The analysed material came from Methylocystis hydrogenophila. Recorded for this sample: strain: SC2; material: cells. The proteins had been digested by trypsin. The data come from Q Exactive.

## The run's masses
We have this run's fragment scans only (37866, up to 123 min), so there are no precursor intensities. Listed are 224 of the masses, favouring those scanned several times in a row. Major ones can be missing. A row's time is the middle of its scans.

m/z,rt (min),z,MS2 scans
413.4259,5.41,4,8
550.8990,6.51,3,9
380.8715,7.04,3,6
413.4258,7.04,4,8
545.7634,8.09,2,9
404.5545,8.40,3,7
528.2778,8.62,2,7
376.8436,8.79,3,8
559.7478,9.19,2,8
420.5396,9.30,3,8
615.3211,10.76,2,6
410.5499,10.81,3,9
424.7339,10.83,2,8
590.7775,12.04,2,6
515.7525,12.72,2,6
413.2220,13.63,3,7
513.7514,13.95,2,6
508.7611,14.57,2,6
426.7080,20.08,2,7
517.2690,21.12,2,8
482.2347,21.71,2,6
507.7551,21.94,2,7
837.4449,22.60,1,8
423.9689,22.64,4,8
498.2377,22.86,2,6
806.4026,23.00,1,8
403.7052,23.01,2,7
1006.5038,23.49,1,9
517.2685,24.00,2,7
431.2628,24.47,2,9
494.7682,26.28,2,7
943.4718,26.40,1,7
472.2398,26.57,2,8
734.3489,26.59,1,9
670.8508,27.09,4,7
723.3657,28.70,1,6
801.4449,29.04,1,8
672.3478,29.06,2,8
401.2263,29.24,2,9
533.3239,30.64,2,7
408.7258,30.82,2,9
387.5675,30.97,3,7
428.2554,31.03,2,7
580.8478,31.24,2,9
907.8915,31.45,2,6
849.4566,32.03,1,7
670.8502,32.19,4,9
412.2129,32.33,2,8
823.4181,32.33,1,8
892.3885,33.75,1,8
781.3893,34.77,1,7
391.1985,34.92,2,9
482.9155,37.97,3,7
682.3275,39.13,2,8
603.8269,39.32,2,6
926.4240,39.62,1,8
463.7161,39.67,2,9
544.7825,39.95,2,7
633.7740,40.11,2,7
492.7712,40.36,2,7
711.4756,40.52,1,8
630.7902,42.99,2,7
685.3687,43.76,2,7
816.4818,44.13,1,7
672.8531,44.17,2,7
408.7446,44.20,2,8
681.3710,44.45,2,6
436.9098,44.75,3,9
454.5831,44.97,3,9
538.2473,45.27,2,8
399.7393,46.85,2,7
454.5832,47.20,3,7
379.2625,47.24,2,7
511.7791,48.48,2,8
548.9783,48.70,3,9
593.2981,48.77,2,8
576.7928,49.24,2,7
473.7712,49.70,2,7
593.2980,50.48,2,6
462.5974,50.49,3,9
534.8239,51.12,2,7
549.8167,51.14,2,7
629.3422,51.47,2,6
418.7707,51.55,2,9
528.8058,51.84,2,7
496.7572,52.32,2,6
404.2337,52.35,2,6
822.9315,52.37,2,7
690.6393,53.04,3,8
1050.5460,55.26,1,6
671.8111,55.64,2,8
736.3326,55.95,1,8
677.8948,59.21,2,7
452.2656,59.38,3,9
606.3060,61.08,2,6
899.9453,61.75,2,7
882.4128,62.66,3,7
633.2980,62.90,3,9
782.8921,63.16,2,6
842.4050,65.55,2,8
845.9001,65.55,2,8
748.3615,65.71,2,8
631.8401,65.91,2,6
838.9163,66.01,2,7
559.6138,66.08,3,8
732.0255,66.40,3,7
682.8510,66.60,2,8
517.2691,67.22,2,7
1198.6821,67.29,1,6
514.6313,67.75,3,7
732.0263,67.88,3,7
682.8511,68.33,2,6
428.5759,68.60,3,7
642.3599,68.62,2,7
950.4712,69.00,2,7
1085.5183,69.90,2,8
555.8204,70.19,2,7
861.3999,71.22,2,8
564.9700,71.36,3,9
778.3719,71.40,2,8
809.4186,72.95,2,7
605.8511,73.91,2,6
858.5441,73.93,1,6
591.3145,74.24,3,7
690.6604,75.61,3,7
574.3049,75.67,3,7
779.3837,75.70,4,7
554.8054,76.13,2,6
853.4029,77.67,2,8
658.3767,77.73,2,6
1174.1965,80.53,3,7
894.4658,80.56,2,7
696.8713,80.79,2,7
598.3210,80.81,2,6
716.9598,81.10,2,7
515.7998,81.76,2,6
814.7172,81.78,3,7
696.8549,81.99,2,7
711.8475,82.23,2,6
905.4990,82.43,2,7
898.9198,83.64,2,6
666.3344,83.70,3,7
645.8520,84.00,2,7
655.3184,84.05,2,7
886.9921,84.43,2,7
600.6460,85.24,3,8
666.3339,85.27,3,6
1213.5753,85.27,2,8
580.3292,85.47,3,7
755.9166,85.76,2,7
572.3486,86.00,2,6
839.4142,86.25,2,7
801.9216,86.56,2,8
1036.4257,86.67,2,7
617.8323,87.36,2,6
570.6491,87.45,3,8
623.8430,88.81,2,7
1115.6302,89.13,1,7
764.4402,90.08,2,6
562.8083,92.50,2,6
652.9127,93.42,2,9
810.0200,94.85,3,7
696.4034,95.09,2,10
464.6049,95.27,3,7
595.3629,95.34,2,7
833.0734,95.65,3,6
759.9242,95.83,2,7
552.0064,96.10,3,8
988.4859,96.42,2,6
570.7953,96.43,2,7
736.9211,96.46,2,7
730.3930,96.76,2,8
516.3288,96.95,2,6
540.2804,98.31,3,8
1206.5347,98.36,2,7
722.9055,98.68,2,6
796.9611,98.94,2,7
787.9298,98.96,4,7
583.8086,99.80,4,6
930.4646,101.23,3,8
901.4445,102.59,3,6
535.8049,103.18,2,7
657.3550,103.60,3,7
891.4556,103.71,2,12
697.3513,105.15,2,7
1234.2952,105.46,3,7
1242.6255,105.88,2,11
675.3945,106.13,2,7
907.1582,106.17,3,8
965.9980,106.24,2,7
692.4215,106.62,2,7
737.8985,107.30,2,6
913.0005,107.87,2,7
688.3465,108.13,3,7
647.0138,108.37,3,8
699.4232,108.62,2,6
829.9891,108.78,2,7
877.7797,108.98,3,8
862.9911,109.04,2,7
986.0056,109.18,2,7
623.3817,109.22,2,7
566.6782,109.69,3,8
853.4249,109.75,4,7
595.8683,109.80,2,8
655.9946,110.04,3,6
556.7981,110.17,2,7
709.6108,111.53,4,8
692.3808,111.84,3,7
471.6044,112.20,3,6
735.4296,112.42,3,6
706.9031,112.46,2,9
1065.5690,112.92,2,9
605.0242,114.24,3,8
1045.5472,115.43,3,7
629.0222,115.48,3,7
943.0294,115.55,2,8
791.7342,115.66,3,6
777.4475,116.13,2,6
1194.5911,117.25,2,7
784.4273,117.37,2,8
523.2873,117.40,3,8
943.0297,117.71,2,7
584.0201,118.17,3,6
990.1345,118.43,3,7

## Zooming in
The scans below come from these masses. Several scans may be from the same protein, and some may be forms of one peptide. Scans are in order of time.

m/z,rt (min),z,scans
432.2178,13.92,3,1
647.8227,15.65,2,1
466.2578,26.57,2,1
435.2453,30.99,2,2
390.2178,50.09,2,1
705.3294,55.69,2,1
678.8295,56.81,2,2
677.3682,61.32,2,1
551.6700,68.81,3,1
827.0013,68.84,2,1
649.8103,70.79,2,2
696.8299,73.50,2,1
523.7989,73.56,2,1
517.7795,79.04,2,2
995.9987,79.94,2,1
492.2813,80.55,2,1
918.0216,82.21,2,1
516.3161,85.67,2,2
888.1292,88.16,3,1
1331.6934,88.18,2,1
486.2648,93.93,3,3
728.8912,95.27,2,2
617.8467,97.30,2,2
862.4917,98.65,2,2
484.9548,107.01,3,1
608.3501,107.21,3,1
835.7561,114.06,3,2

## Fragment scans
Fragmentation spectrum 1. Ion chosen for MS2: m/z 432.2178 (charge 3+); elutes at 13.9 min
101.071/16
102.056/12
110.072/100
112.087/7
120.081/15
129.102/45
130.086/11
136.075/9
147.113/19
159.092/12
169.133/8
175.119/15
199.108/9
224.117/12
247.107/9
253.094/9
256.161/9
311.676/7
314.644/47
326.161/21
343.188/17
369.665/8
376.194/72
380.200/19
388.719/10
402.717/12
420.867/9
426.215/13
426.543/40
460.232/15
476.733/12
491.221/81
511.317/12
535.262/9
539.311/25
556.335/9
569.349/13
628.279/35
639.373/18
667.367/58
First choice: WRPVQHDGSGR [firm, 99%]
From: ABC transporter substrate-binding protein (F7D13_10795, A0ABX6EM08, Methylocystis rosea)
Assignments: 110.07 Imm-H, 491.22 y5, 376.19 y4, 667.37 b5, 314.64 y6++, 426.54 p-NH3+++, 628.28 y6, 539.31 b4, 326.16 b2-NH3, 639.37 a5, 343.19 b2, 101.07 Imm-Q, 175.12 y1, 460.23 b7++, 426.22 p-H2O+++, 402.72 b6++, 159.09 Imm-W, 511.32 a4, 476.73 y9++, 253.09 int HD, 369.67 y7-H2O++, 112.09 Imm-R-NH3

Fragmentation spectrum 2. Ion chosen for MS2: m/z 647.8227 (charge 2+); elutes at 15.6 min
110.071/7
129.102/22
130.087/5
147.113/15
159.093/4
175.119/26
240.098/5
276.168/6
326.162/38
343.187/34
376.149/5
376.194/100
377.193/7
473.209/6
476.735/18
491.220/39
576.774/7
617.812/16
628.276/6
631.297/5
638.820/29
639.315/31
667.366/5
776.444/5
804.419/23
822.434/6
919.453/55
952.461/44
Same neutral mass as scan 1, in a different charge state, but 2 min later. The peaks in common include that scan's b2, b5, y1, y4, y5, y6 and y9++.
First choice: WRPVQHDGSGR [firm, 99%]
From: ABC transporter substrate-binding protein (F7D13_10795, A0ABX6EM08, Methylocystis rosea)
Assignments: 376.19 y4, 919.45 b7, 952.46 y9, 491.22 y5, 326.16 b2-NH3, 343.19 b2, 639.32 p-NH3++, 638.82 p-H2O++, 175.12 y1, 804.42 b6, 476.74 y9++, 110.07 Imm-H, 628.28 y6, 473.21 y5-H2O, 667.37 b5, 159.09 Imm-W

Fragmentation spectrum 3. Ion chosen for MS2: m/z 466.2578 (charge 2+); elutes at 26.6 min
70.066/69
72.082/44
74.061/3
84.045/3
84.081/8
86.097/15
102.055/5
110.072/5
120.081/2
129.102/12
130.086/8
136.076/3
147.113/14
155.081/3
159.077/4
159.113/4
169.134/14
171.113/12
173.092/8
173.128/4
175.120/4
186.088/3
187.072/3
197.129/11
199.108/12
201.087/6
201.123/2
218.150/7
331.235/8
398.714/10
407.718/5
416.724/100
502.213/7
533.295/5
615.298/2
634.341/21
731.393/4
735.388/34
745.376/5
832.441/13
First choice: VPTTSDIAK [firm, 99%]
From: Copper oxidase (EHO51_20020, A0A3G8MDN6, Methylocystis rosea)
Assignments: 416.72 y8++, 70.07 Imm-P, 72.08 Imm-V, 735.39 y7, 634.34 y6, 86.10 Imm-L/I, 169.13 a2, 147.11 y1, 832.44 y8, 129.10 y1-H2O, 171.11 int PT-CO, 199.11 int PT, 197.13 b2, 84.08 Imm-K-NH3, 130.09 y1-NH3, 331.24 y3, 218.15 y2, 502.21 int PTTSD, 533.30 y5, 407.72 y8-H2O++, 74.06 Imm-T, 201.12 y2-NH3, 615.30 int PTTSDI

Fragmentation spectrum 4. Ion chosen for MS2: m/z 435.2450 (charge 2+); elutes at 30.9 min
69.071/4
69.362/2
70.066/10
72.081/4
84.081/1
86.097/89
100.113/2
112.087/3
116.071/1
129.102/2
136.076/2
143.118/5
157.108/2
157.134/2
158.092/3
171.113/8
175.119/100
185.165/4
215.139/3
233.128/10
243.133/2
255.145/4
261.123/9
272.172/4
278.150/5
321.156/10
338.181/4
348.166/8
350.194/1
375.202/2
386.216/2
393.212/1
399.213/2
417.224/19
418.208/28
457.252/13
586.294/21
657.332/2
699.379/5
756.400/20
First choice: IGIEANPR [firm, 99%]
From: ABC transporter substrate-binding protein (F7D13_10795, A0ABX6EM08, Methylocystis rosea)
Assignments: 175.12 y1, 86.10 Imm-L/I, 586.29 y5, 756.40 y7, 457.25 y4, 70.07 Imm-P, 171.11 b2, 699.38 y6, 143.12 a2, 255.15 y2-NH3, 272.17 y2, 158.09 y1-NH3, 215.14 int IE-CO, 112.09 Imm-R-NH3, 243.13 int IE, 386.22 y3, 157.11 y1-H2O, 350.19 y6++

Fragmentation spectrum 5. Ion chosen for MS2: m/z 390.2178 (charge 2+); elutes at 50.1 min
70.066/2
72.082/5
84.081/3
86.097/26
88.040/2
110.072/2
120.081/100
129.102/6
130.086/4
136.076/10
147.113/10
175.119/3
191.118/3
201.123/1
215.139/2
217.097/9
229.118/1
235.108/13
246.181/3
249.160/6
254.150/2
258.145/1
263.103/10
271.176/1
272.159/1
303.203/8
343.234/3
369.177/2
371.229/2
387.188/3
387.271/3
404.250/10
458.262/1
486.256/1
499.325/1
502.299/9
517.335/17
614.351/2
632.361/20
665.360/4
First choice: FDLTGVK [firm, 99%]
From: a variant or close relative of ABC transporter substrate-binding protein (F7D13_10795, A0ABX6EM08, Methylocystis rosea)
Assignments: 120.08 Imm-F, 86.10 Imm-L/I, 632.36 y6, 517.34 y5, 235.11 a2, 404.25 y4, 263.10 b2, 147.11 y1, 303.20 y3, 129.10 y1-H2O, 72.08 Imm-V, 130.09 y1-NH3, 387.19 int DLTG, 84.08 Imm-K-NH3, 246.18 y2, 614.35 y6-H2O, 254.15 int LTG-H2O, 215.14 int LT, 371.23 int LTGV, 88.04 Imm-D, 499.33 y5-H2O, 201.12 int DL-CO, 272.16 int LTG, 229.12 int DL, 258.15 int TGV

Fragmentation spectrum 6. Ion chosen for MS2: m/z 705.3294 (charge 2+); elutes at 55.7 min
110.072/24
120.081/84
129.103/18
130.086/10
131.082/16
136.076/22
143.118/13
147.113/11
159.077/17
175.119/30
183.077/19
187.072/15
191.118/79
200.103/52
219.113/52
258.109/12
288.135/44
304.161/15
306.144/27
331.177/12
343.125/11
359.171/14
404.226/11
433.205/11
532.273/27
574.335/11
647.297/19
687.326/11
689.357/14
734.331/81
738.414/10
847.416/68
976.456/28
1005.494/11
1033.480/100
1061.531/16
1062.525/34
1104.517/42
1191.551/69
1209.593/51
First choice: no confident match

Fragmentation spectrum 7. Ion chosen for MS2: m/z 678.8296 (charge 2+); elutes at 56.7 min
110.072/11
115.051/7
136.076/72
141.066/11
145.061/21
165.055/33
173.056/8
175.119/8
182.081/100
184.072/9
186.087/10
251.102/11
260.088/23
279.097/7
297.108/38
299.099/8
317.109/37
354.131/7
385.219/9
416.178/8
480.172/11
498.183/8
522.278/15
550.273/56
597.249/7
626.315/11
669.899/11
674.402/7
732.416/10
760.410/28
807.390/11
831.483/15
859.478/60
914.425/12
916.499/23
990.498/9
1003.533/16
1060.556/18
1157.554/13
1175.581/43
First choice: GGAGGIHPLVGSGDY [firm, 99%]
From: Uncharacterized protein (EHO51_10595, A0A3G8M5Y8, Methylocystis rosea)
Assignments: 182.08 y1, 136.08 Imm-Y, 859.48 b10, 550.27 b7, 1175.58 b14, 297.11 y2, 317.11 int GSGD, 760.41 b9, 260.09 int SGD, 916.50 b11, 145.06 int GS, 1060.56 b13, 1003.53 b12, 831.48 a10, 522.28 a7, 480.17 y5-H2O, 807.39 y8, 110.07 Imm-H, 186.09 b3, 732.42 a9, 173.06 int GD, 498.18 y5, 279.10 y2-H2O, 597.25 y6, 354.13 y3, 115.05 b2

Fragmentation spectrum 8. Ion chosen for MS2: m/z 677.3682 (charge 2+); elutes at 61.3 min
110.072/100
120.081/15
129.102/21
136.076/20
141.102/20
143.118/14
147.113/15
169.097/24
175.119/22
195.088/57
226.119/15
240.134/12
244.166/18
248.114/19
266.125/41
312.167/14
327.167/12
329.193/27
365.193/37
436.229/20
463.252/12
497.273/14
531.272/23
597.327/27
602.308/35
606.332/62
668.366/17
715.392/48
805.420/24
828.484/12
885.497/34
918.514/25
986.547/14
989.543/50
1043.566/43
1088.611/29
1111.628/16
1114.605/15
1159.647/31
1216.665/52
First choice: HGAVALETFVPGR [firm, 99%]
From: Cyclic nucleotide-binding domain-containing protein (F7D13_02295, A0ABX6EDK9, Methylocystis rosea)
Assignments: 110.07 Imm-H, 195.09 b2, 1216.67 y12, 989.54 y9, 266.13 b3, 365.19 b4, 1159.65 y11, 1088.61 y10, 329.19 y3, 805.42 y7, 175.12 y1, 436.23 b5, 248.11 b3-H2O, 668.37 p-H2O++, 120.08 Imm-F, 312.17 y3-NH3

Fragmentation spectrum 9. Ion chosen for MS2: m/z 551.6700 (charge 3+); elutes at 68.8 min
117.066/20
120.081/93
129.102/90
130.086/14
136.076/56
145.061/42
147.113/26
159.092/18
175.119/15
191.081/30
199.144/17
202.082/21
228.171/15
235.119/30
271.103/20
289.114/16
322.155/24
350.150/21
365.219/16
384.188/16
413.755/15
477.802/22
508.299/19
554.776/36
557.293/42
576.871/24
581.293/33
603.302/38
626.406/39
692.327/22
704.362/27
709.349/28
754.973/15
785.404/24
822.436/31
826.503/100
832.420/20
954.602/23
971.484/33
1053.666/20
First choice: SGGSLVVVKPGEAVLIK [firm, 99%]
From: Copper oxidase (EHO51_20020, A0A3G8MDN6, Methylocystis rosea)
Assignments: 826.50 y8, 129.10 y1-H2O, 145.06 b2, 626.41 y12++, 147.11 y1, 576.87 y11++, 954.60 y9, 477.80 y9++, 202.08 b3, 1053.67 y10, 117.07 a2, 271.10 b4-H2O, 289.11 b4, 384.19 b5-H2O, 754.97 y15++, 413.76 y8++, 130.09 y1-NH3

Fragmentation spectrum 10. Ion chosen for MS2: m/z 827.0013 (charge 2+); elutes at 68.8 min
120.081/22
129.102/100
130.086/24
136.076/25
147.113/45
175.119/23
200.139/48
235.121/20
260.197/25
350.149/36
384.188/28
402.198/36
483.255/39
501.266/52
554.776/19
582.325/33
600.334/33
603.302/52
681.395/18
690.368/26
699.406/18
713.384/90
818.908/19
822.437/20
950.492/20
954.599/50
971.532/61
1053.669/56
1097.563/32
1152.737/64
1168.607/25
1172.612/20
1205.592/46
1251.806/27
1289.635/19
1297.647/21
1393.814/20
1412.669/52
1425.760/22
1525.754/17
The same neutral mass as scan 9, at another charge and at about the same time. Shared peaks include that scan's y1, y9 and y10.
First choice: SGGSLVVVKPGEAVLIK [good, 90%]
From: Copper oxidase (EHO51_20020, A0A3G8MDN6, Methylocystis rosea)
Assignments: 129.10 y1-H2O, 1152.74 y11, 1053.67 y10, 501.27 b6, 954.60 y9, 147.11 y1, 483.26 b6-H2O, 402.20 b5, 600.33 b7, 582.33 b7-H2O, 384.19 b5-H2O, 1251.81 y12, 260.20 y2, 130.09 y1-NH3, 1393.81 b15, 699.41 b8, 681.40 b8-H2O

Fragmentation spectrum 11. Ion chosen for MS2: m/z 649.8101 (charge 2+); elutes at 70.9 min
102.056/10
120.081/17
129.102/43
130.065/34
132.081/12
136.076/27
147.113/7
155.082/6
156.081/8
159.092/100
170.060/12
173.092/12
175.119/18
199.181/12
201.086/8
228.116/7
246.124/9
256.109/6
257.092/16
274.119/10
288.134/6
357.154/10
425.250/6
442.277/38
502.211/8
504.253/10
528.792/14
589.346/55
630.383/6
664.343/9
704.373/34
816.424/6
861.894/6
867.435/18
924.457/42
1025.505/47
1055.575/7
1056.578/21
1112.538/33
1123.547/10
First choice: WSTGYDFPAVR [firm, 99%]
From: ABC transporter substrate-binding protein (F7D13_10795, A0ABX6EM08, Methylocystis rosea)
Assignments: 159.09 Imm-W, 589.35 y5, 1025.51 y9, 924.46 y8, 442.28 y4, 704.37 y6, 1112.54 y10, 136.08 Imm-Y, 867.44 y7, 175.12 y1, 120.08 Imm-F, 274.12 b2, 504.25 y9-H2O++, 357.15 b3-H2O, 246.12 a2, 256.11 b2-H2O, 425.25 y4-NH3

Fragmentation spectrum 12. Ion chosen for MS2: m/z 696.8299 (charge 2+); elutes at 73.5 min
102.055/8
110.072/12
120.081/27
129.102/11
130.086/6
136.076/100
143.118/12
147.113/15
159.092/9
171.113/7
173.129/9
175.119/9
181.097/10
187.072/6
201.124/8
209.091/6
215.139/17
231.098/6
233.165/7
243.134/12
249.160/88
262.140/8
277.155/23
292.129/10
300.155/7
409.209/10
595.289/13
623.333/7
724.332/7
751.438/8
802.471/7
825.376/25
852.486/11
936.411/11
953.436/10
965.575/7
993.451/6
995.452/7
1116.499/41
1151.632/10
First choice: YIYQTEWFDK [firm, 99%]
From: Copper oxidase (EHO51_20020, A0A3G8MDN6, Methylocystis rosea)
Assignments: 136.08 Imm-Y, 249.16 a2, 1116.50 y8, 120.08 Imm-F, 825.38 y6, 277.16 b2, 147.11 y1, 595.29 y4, 936.41 y7-NH3, 129.10 y1-H2O, 292.13 int YQ, 409.21 y3, 953.44 y7, 159.09 Imm-W, 102.06 Imm-E, 262.14 y2, 724.33 y5, 231.10 int TE, 130.09 y1-NH3

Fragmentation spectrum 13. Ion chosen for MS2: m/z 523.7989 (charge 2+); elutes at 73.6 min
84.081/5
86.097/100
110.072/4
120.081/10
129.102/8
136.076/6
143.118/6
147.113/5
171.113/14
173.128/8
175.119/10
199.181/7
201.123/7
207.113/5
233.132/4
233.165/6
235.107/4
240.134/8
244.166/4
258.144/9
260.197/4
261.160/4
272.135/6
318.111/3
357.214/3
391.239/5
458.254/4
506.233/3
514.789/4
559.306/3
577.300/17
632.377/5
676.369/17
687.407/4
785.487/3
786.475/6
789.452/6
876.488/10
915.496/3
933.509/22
First choice: IGSLVGEMLK [firm, 99%]
From: Potassium transporter TrkA (F7D13_08930, A0ABX6EJ40, Methylocystis rosea)
Assignments: 86.10 Imm-L/I, 933.51 y9, 577.30 y5, 676.37 y6, 171.11 b2, 876.49 y8, 258.14 b3, 240.13 b3-H2O, 173.13 int SL-CO, 129.10 y1-H2O, 201.12 int SL, 789.45 y7, 143.12 a2, 147.11 y1, 391.24 y3, 84.08 Imm-K-NH3, 458.25 y9-H2O++, 260.20 y2, 514.79 p-H2O++, 318.11 int GEM, 357.21 int GSLV, 915.50 y9-H2O

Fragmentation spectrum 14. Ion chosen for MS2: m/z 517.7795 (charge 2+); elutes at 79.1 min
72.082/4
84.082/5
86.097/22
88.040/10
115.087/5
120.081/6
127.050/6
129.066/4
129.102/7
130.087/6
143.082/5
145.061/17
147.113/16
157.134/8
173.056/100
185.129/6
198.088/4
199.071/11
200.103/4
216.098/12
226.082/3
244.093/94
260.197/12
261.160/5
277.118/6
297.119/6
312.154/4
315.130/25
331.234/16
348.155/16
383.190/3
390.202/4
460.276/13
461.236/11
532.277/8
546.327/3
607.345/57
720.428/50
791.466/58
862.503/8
First choice: DGAALFEALK [firm, 99%]
From: ABC transporter substrate-binding protein (F7D13_10795, A0ABX6EM08, Methylocystis rosea)
Assignments: 173.06 b2, 244.09 b3, 791.47 y7, 607.35 y5, 720.43 y6, 315.13 b4, 86.10 Imm-L/I, 145.06 a2, 331.23 y3, 348.16 int FEA, 147.11 y1, 460.28 y4, 216.10 a3, 260.20 y2, 461.24 int ALFE, 88.04 a1, 157.13 int AL-CO, 862.50 y8, 129.10 y1-H2O, 277.12 int FE, 130.09 y1-NH3, 185.13 int AL, 297.12 b4-H2O, 120.08 Imm-F, 261.16 int LF, 115.09 int AA-CO, 143.08 int AA, 84.08 Imm-K-NH3, 129.07 int GA, 200.10 int GAA, 390.20 int LFE, 226.08 b3-H2O

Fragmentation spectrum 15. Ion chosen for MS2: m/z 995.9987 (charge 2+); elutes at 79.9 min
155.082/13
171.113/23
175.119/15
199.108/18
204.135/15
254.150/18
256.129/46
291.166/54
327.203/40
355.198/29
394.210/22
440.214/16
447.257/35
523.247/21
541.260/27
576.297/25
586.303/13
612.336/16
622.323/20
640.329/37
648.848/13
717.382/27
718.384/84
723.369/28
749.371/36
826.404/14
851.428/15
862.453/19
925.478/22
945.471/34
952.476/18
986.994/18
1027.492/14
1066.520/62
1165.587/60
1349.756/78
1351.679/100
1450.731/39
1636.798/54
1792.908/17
First choice: TPGVGEVWVNTQFEGVSGK [firm, 99%]
From: Copper oxidase (EHO51_20020, A0A3G8MDN6, Methylocystis rosea)
Assignments: 1351.68 y12, 1066.52 y10, 1165.59 y11, 291.17 y3, 1636.80 y15, 256.13 b3, 327.20 a4, 1450.73 y13, 640.33 b7, 447.26 y5, 945.47 y18++, 355.20 b4, 723.37 y7, 541.26 b6, 576.30 y6, 171.11 a2, 394.21 b5-H2O, 925.48 b9, 523.25 b6-H2O, 622.32 b7-H2O, 986.99 p-H2O++, 199.11 b2, 254.15 int PGV, 952.48 y9, 1792.91 y17, 440.21 int PGVGE, 612.34 a7, 851.43 y8, 204.14 y2, 826.40 b8, 155.08 int PG

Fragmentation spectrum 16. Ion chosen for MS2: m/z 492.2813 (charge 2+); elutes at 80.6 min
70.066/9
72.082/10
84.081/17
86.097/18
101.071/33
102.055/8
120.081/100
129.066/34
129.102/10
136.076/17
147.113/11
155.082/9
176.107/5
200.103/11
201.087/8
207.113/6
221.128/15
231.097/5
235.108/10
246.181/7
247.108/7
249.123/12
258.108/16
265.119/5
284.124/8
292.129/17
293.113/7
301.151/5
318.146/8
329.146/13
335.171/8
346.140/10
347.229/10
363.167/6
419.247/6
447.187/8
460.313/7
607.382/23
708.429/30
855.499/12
First choice: GAFTFLTVK [firm, 99%]
From: Cyclic nucleotide-binding domain-containing protein (F7D13_02295, A0ABX6EDK9, Methylocystis rosea)
Assignments: 120.08 Imm-F, 129.07 b2, 101.07 a2, 708.43 y6, 607.38 y5, 86.10 Imm-L/I, 84.08 Imm-K-NH3, 221.13 int FT-CO, 249.12 int FT, 855.50 y7, 147.11 y1, 347.23 y3, 72.08 Imm-V, 129.10 y1-H2O, 460.31 y4, 246.18 y2, 419.25 y7-H2O++

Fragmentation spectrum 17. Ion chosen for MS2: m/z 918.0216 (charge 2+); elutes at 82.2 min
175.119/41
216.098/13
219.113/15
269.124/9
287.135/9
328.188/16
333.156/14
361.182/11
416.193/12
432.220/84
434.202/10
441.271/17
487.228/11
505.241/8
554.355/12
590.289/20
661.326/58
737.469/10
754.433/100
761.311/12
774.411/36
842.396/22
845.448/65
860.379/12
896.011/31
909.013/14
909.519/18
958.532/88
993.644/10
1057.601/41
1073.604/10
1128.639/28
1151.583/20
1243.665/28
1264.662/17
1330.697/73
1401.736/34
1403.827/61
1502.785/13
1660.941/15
First choice: unknown

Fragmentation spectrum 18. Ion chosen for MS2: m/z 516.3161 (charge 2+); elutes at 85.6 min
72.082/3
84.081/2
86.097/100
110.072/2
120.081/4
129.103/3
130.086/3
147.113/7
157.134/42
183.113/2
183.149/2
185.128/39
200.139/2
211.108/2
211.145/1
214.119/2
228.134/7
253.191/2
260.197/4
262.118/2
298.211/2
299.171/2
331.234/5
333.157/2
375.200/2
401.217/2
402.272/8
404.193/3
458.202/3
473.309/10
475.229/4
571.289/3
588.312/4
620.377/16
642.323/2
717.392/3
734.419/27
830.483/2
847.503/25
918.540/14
First choice: LALNFAAALK [firm, 99%]
From: ABC transporter substrate-binding protein (F7D13_10795, A0ABX6EM08, Methylocystis rosea)
Assignments: 86.10 Imm-L/I, 157.13 a2, 185.13 b2, 734.42 y7, 847.50 y8, 620.38 y6, 918.54 y9, 473.31 y5, 402.27 y4, 228.13 int LN, 147.11 y1, 331.23 y3, 260.20 y2, 120.08 Imm-F, 130.09 y1-NH3, 129.10 y1-H2O, 717.39 y7-NH3, 404.19 int NFAA, 298.21 b3, 333.16 int NFA, 262.12 int NF, 299.17 int ALN, 84.08 Imm-K-NH3, 214.12 int AAA, 200.14 int LN-CO, 830.48 y8-NH3, 375.20 int LNF

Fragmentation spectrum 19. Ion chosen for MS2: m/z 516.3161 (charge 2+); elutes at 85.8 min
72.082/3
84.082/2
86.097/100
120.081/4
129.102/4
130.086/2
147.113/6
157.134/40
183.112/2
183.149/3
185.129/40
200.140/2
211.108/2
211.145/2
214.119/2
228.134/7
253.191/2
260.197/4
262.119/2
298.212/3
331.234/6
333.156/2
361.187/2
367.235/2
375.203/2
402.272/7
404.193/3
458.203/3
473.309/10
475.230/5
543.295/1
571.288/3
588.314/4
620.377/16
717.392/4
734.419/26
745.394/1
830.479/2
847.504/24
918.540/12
Same precursor as scan 18 and at about the same time. Shared peaks include that scan's y2, y3, y4, y5, y6, y7, y8 and y9.
First choice: LALNFAAALK [firm, 99%]
From: ABC transporter substrate-binding protein (F7D13_10795, A0ABX6EM08, Methylocystis rosea)
Assignments: 86.10 Imm-L/I, 185.13 b2, 157.13 a2, 734.42 y7, 847.50 y8, 620.38 y6, 918.54 y9, 473.31 y5, 228.13 int LN, 402.27 y4, 147.11 y1, 331.23 y3, 129.10 y1-H2O, 260.20 y2, 120.08 Imm-F, 717.39 y7-NH3, 404.19 int NFAA, 298.21 b3, 361.19 int FAAA, 130.09 y1-NH3, 84.08 Imm-K-NH3, 262.12 int NF, 375.20 int LNF, 214.12 int AAA, 200.14 int LN-CO, 333.16 int NFA, 830.48 y8-NH3

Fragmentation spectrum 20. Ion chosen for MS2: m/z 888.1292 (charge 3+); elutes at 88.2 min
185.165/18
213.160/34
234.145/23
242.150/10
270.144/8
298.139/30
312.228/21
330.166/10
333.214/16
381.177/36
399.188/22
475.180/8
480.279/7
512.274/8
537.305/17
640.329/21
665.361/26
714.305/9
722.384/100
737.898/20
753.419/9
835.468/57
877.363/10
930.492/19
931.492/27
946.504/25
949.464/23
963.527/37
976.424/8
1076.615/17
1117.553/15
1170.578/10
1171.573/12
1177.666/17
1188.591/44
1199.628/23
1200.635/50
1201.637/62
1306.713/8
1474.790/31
First choice: IVVYSGTNDPAAPAETLQLGGAGFVSK [firm, 99%]
From: Response regulator transcription factor (F7D13_14660, A0ABX6EK66, Methylocystis rosea)
Assignments: 722.38 y8, 835.47 y9, 1188.59 b12, 963.53 y10, 213.16 b2, 1474.79 y15, 298.14 int PAE, 665.36 y7, 946.50 y10-NH3, 234.15 y2, 949.46 b9, 399.19 int PAET, 640.33 int PAETLQ, 312.23 b3, 737.90 y15++, 185.17 a2, 537.31 y5, 1076.62 y11, 1177.67 y12, 333.21 y3, 1117.55 b11, 1171.57 b12-NH3, 1170.58 b12-H2O, 242.15 int LQ, 1306.71 y13, 512.27 int PAETL, 480.28 y4

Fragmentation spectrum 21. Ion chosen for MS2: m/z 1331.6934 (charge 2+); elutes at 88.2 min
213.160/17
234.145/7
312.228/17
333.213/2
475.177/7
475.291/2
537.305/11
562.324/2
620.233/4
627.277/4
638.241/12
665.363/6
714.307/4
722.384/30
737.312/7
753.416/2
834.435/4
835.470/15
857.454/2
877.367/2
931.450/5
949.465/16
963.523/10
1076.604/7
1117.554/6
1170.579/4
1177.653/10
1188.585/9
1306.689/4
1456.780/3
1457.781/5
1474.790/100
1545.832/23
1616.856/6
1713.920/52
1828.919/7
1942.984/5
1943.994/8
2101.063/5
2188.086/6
Same neutral mass as scan 20, in a different charge state and at about the same time. Recurring here: that scan's y7, y8, y9, y10, y11, y12, y13 and y15.
First choice: IVVYSGTNDPAAPAETLQLGGAGFVSK [firm, 99%]
From: Response regulator transcription factor (F7D13_14660, A0ABX6EK66, Methylocystis rosea)
Assignments: 1474.79 y15, 1713.92 y18, 722.38 y8, 1545.83 y16, 312.23 b3, 213.16 b2, 949.47 b9, 835.47 y9, 537.31 y5, 963.52 y10, 1177.65 y12, 1188.59 b12, 1943.99 y20 isotope, 1828.92 y19, 234.15 y2, 1076.60 y11, 1117.55 b11, 665.36 y7, 1616.86 y17, 2188.09 y23, 1457.78 y15-NH3, 931.45 b9-H2O, 1942.98 y20, 2101.06 y22, 1170.58 b12-H2O, 834.44 b8, 1306.69 y13, 1456.78 y15-H2O, 333.21 y3, 475.29 b4, 562.32 b5, 857.45 y18++

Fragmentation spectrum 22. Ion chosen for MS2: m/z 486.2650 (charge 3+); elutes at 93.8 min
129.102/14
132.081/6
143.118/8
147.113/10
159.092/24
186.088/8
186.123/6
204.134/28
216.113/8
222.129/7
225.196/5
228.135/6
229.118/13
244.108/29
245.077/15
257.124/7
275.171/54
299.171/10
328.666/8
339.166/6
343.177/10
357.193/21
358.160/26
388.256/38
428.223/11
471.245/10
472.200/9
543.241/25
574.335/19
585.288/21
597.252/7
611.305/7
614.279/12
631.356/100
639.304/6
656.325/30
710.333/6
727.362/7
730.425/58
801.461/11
First choice: IDEINAAVGWLAGK [firm, 99%]
From: Ammonium transporter (F7D13_02630, A0ABX6EFX1, Methylocystis rosea)
Assignments: 631.36 y6, 730.43 y7, 275.17 y3, 388.26 y4, 656.33 b6, 244.11 int GW, 204.13 y2, 358.16 b3, 159.09 Imm-W, 585.29 b5, 357.19 int GWL, 574.34 y5, 245.08 int DE, 129.10 y1-H2O, 229.12 b2, 801.46 y8, 343.18 int VGW, 147.11 y1, 299.17 int INA, 471.25 b4, 472.20 int DEIN, 216.11 int GW-CO, 186.09 int NA, 257.12 int NAA, 727.36 b7, 186.12 y2-H2O, 710.33 b7-NH3, 228.14 int IN, 639.30 b6-NH3

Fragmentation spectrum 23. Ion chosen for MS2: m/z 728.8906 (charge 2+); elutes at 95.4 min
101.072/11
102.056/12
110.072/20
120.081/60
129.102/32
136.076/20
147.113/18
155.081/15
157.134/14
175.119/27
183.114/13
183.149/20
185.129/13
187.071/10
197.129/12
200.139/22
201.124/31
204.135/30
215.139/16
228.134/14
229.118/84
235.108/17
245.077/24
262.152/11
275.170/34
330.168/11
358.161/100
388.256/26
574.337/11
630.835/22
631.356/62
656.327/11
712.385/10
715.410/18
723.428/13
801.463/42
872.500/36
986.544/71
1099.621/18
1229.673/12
The same neutral mass as scan 22, at another charge, but 2 min later. Recurring here: that scan's b6, y1, y2, y3, y4, y5, y6 and y8.
First choice: IDEINAAVGWLAGK [firm, 99%]
From: Ammonium transporter (F7D13_02630, A0ABX6EFX1, Methylocystis rosea)
Assignments: 358.16 b3, 229.12 b2, 986.54 y10, 631.36 y6, 801.46 y8, 872.50 y9, 275.17 y3, 129.10 y1-H2O, 201.12 a2, 204.14 y2, 388.26 y4, 245.08 int DE, 200.14 int IN-CO, 147.11 y1, 1099.62 y11, 157.13 int LA-CO, 228.13 int IN, 185.13 int LA, 102.06 Imm-E, 656.33 b6, 574.34 y5, 330.17 a3

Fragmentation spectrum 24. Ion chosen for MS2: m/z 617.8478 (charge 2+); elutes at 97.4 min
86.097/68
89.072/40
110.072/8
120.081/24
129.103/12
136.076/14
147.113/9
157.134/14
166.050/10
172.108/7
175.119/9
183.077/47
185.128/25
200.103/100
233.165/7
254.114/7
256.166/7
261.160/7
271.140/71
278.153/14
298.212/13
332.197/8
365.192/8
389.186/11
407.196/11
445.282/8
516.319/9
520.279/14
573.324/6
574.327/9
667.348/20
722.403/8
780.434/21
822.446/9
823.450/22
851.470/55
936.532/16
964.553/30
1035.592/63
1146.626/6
First choice: AQAIALFLEMK [firm, 99%]
From: Response regulator transcription factor (F7D13_14660, A0ABX6EK66, Methylocystis rosea)
Assignments: 200.10 b2, 271.14 b3, 86.10 Imm-L/I, 1035.59 y9, 851.47 y7, 183.08 b2-NH3, 964.55 y8, 185.13 int AI, 120.08 Imm-F, 780.43 y6, 667.35 y5, 278.15 y2, 520.28 y4, 157.13 int AI-CO, 298.21 int IAL, 129.10 y1-H2O, 407.20 y3, 389.19 y3-H2O, 147.11 y1, 445.28 int IALF, 332.20 int ALF, 256.17 int AIA, 233.17 int LF-CO, 261.16 int LF, 172.11 a2, 254.11 b3-NH3, 573.32 y10-H2O++, 1146.63 y10-NH3

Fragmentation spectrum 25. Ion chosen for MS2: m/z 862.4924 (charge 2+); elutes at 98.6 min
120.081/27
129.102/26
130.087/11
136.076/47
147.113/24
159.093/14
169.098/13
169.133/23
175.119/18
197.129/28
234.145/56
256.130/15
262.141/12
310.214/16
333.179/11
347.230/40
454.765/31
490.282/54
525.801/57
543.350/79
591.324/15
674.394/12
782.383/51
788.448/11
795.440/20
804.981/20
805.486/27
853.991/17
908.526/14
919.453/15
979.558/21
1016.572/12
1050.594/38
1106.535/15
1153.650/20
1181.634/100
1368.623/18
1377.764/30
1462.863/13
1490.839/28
First choice: DREAPLILAAMPVLSK [firm, 99%]
From: ABC transporter substrate-binding protein (F7D13_10795, A0ABX6EM08, Methylocystis rosea)
Assignments: 1181.63 b11, 543.35 y5, 525.80 b10++, 234.15 y2, 490.28 b9++, 347.23 y3, 1050.59 b10, 454.77 b8++, 1377.76 b13, 1490.84 b14, 197.13 int PV, 805.49 y15++ isotope, 129.10 y1-H2O, 147.11 y1, 169.13 int PV-CO, 979.56 b9, 795.44 b7, 804.98 y15++, 310.21 int PVL, 591.32 b11++, 908.53 b8, 169.10 int AP, 674.39 y6, 130.09 y1-NH3

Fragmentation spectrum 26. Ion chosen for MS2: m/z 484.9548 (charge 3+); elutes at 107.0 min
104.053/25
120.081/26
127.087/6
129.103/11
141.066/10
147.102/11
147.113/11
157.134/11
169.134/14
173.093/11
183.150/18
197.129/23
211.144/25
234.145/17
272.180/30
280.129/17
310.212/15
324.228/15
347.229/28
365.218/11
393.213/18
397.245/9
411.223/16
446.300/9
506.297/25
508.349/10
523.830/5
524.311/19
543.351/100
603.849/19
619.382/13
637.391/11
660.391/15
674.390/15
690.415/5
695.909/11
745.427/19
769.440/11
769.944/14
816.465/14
Relative to scan 25, this peptide measures about 271.13 Da lighter. Shared peaks include that scan's y1, y2, y3, y5 and y6. Moved by the same mass: scan 25's b7 to 524.31 (b5 here), b8 to 637.39 (b6 here).
First choice: EAPLILAAMPVLSK [firm, 99%]
From: ABC transporter substrate-binding protein (F7D13_10795, A0ABX6EM08, Methylocystis rosea)
Assignments: 543.35 y5, 272.18 y5++, 347.23 y3, 104.05 Imm-M, 211.14 int PL, 506.30 b5-H2O, 197.13 int PV, 745.43 y7, 524.31 b5, 183.15 int PL-CO, 393.21 b4-H2O, 280.13 b3-H2O, 234.15 y2, 411.22 b4, 310.21 int PVL, 674.39 y6, 324.23 int PLI, 816.47 y8, 169.13 int PV-CO, 619.38 b6-H2O, 637.39 b6, 129.10 y1-H2O, 147.11 y1, 173.09 a2, 508.35 int PLILA, 446.30 y4, 397.25 int PVLS, 690.42 b7-H2O

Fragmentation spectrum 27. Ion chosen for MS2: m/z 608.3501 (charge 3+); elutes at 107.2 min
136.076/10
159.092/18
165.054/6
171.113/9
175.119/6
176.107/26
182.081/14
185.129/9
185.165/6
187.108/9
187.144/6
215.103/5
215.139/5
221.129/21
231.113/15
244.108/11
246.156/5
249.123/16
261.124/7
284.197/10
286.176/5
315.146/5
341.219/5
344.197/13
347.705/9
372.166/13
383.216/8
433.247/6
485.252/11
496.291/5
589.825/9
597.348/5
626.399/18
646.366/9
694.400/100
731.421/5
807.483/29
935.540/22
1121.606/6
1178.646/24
First choice: FTIAVIGWQLPTLHAR [firm, 99%]
From: Response regulator transcription factor (F7D13_14660, A0ABX6EK66, Methylocystis rosea)
Assignments: 694.40 y6, 807.48 y7, 1178.65 y10, 935.54 y8, 221.13 a2, 159.09 Imm-W, 249.12 b2, 231.11 b2-H2O, 344.20 b3-H2O, 372.17 int GWQ, 485.25 int IGWQ, 244.11 int GW, 284.20 int IAV, 185.13 int IA, 589.83 y10++, 646.37 y11++, 347.71 y6++, 171.11 int AV, 383.22 y3, 433.25 b4, 175.12 y1, 187.14 int TI-CO, 286.18 int TIA, 215.14 int TI, 597.35 y5, 731.42 y13++, 315.15 int WQ, 246.16 y2, 341.22 int AVIG

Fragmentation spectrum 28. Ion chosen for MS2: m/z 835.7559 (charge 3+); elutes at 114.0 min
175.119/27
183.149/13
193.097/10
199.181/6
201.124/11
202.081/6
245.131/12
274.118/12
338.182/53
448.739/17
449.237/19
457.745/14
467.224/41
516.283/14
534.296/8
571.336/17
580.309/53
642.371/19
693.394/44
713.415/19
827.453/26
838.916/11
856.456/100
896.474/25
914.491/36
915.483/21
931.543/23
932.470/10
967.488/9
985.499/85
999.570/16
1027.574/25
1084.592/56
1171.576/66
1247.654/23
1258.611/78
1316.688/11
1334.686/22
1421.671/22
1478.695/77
First choice: no confident match

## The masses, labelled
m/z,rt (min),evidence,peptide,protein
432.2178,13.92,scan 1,WRPVQHDGSGR,ABC transporter substrate-binding protein (A0ABX6EM08)
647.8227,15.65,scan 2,WRPVQHDGSGR,ABC transporter substrate-binding protein (A0ABX6EM08)
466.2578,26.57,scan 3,VPTTSDIAK,Copper oxidase (A0A3G8MDN6)
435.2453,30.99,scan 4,IGIEANPR,ABC transporter substrate-binding protein (A0ABX6EM08)
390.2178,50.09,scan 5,FDLTGVK,a variant or close relative of ABC transporter substrate-binding protein (A0ABX6EM08)
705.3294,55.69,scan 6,unknown,-
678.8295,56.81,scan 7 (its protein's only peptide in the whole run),GGAGGIHPLVGSGDY,Uncharacterized protein (A0A3G8M5Y8) (rests on one peptide)
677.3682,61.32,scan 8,HGAVALETFVPGR,Cyclic nucleotide-binding domain-containing protein (A0ABX6EDK9)
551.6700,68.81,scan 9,SGGSLVVVKPGEAVLIK,Copper oxidase (A0A3G8MDN6)
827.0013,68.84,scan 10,SGGSLVVVKPGEAVLIK,Copper oxidase (A0A3G8MDN6)
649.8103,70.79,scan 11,WSTGYDFPAVR,ABC transporter substrate-binding protein (A0ABX6EM08)
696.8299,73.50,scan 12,YIYQTEWFDK,Copper oxidase (A0A3G8MDN6)
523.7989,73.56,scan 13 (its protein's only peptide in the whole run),IGSLVGEMLK,Potassium transporter TrkA (A0ABX6EJ40) (rests on one peptide)
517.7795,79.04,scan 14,DGAALFEALK,ABC transporter substrate-binding protein (A0ABX6EM08)
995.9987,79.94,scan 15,TPGVGEVWVNTQFEGVSGK,Copper oxidase (A0A3G8MDN6)
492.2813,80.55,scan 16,GAFTFLTVK,Cyclic nucleotide-binding domain-containing protein (A0ABX6EDK9)
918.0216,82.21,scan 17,unknown,-
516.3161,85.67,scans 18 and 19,LALNFAAALK,ABC transporter substrate-binding protein (A0ABX6EM08)
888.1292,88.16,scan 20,IVVYSGTNDPAAPAETLQLGGAGFVSK,Response regulator transcription factor (A0ABX6EK66)
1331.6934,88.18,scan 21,IVVYSGTNDPAAPAETLQLGGAGFVSK,Response regulator transcription factor (A0ABX6EK66)
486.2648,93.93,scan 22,IDEINAAVGWLAGK,Ammonium transporter (A0ABX6EFX1)
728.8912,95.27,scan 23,IDEINAAVGWLAGK,Ammonium transporter (A0ABX6EFX1)
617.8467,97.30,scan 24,AQAIALFLEMK,Response regulator transcription factor (A0ABX6EK66)
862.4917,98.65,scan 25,DREAPLILAAMPVLSK,ABC transporter substrate-binding protein (A0ABX6EM08)
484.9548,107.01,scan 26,EAPLILAAMPVLSK,ABC transporter substrate-binding protein (A0ABX6EM08)
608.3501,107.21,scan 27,FTIAVIGWQLPTLHAR,Response regulator transcription factor (A0ABX6EK66)
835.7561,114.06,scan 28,unknown,-

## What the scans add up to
- Scans 1, 2, 4, 5, 11, 14, 18, 19, 25 and 26: 8 peptides of ABC transporter substrate-binding protein (F7D13_10795, A0ABX6EM08, Methylocystis rosea) or of its close relatives.
- Scans 3, 9, 10, 12 and 15: 4 peptides of Copper oxidase (EHO51_20020, A0A3G8MDN6, Methylocystis rosea). These scans cover residues 61-77, 159-167, 224-242 and 283-292 of its 607 residues.
- Scans 8 and 16: 2 peptides of Cyclic nucleotide-binding domain-containing protein (F7D13_02295, A0ABX6EDK9, Methylocystis rosea). These scans cover residues 55-76 of its 154 residues.
- Scans 20, 21, 24 and 27: 3 peptides of Response regulator transcription factor (F7D13_14660, A0ABX6EK66, Methylocystis rosea). These scans cover residues 83-98, 113-139 and 224-234 of its 261 residues.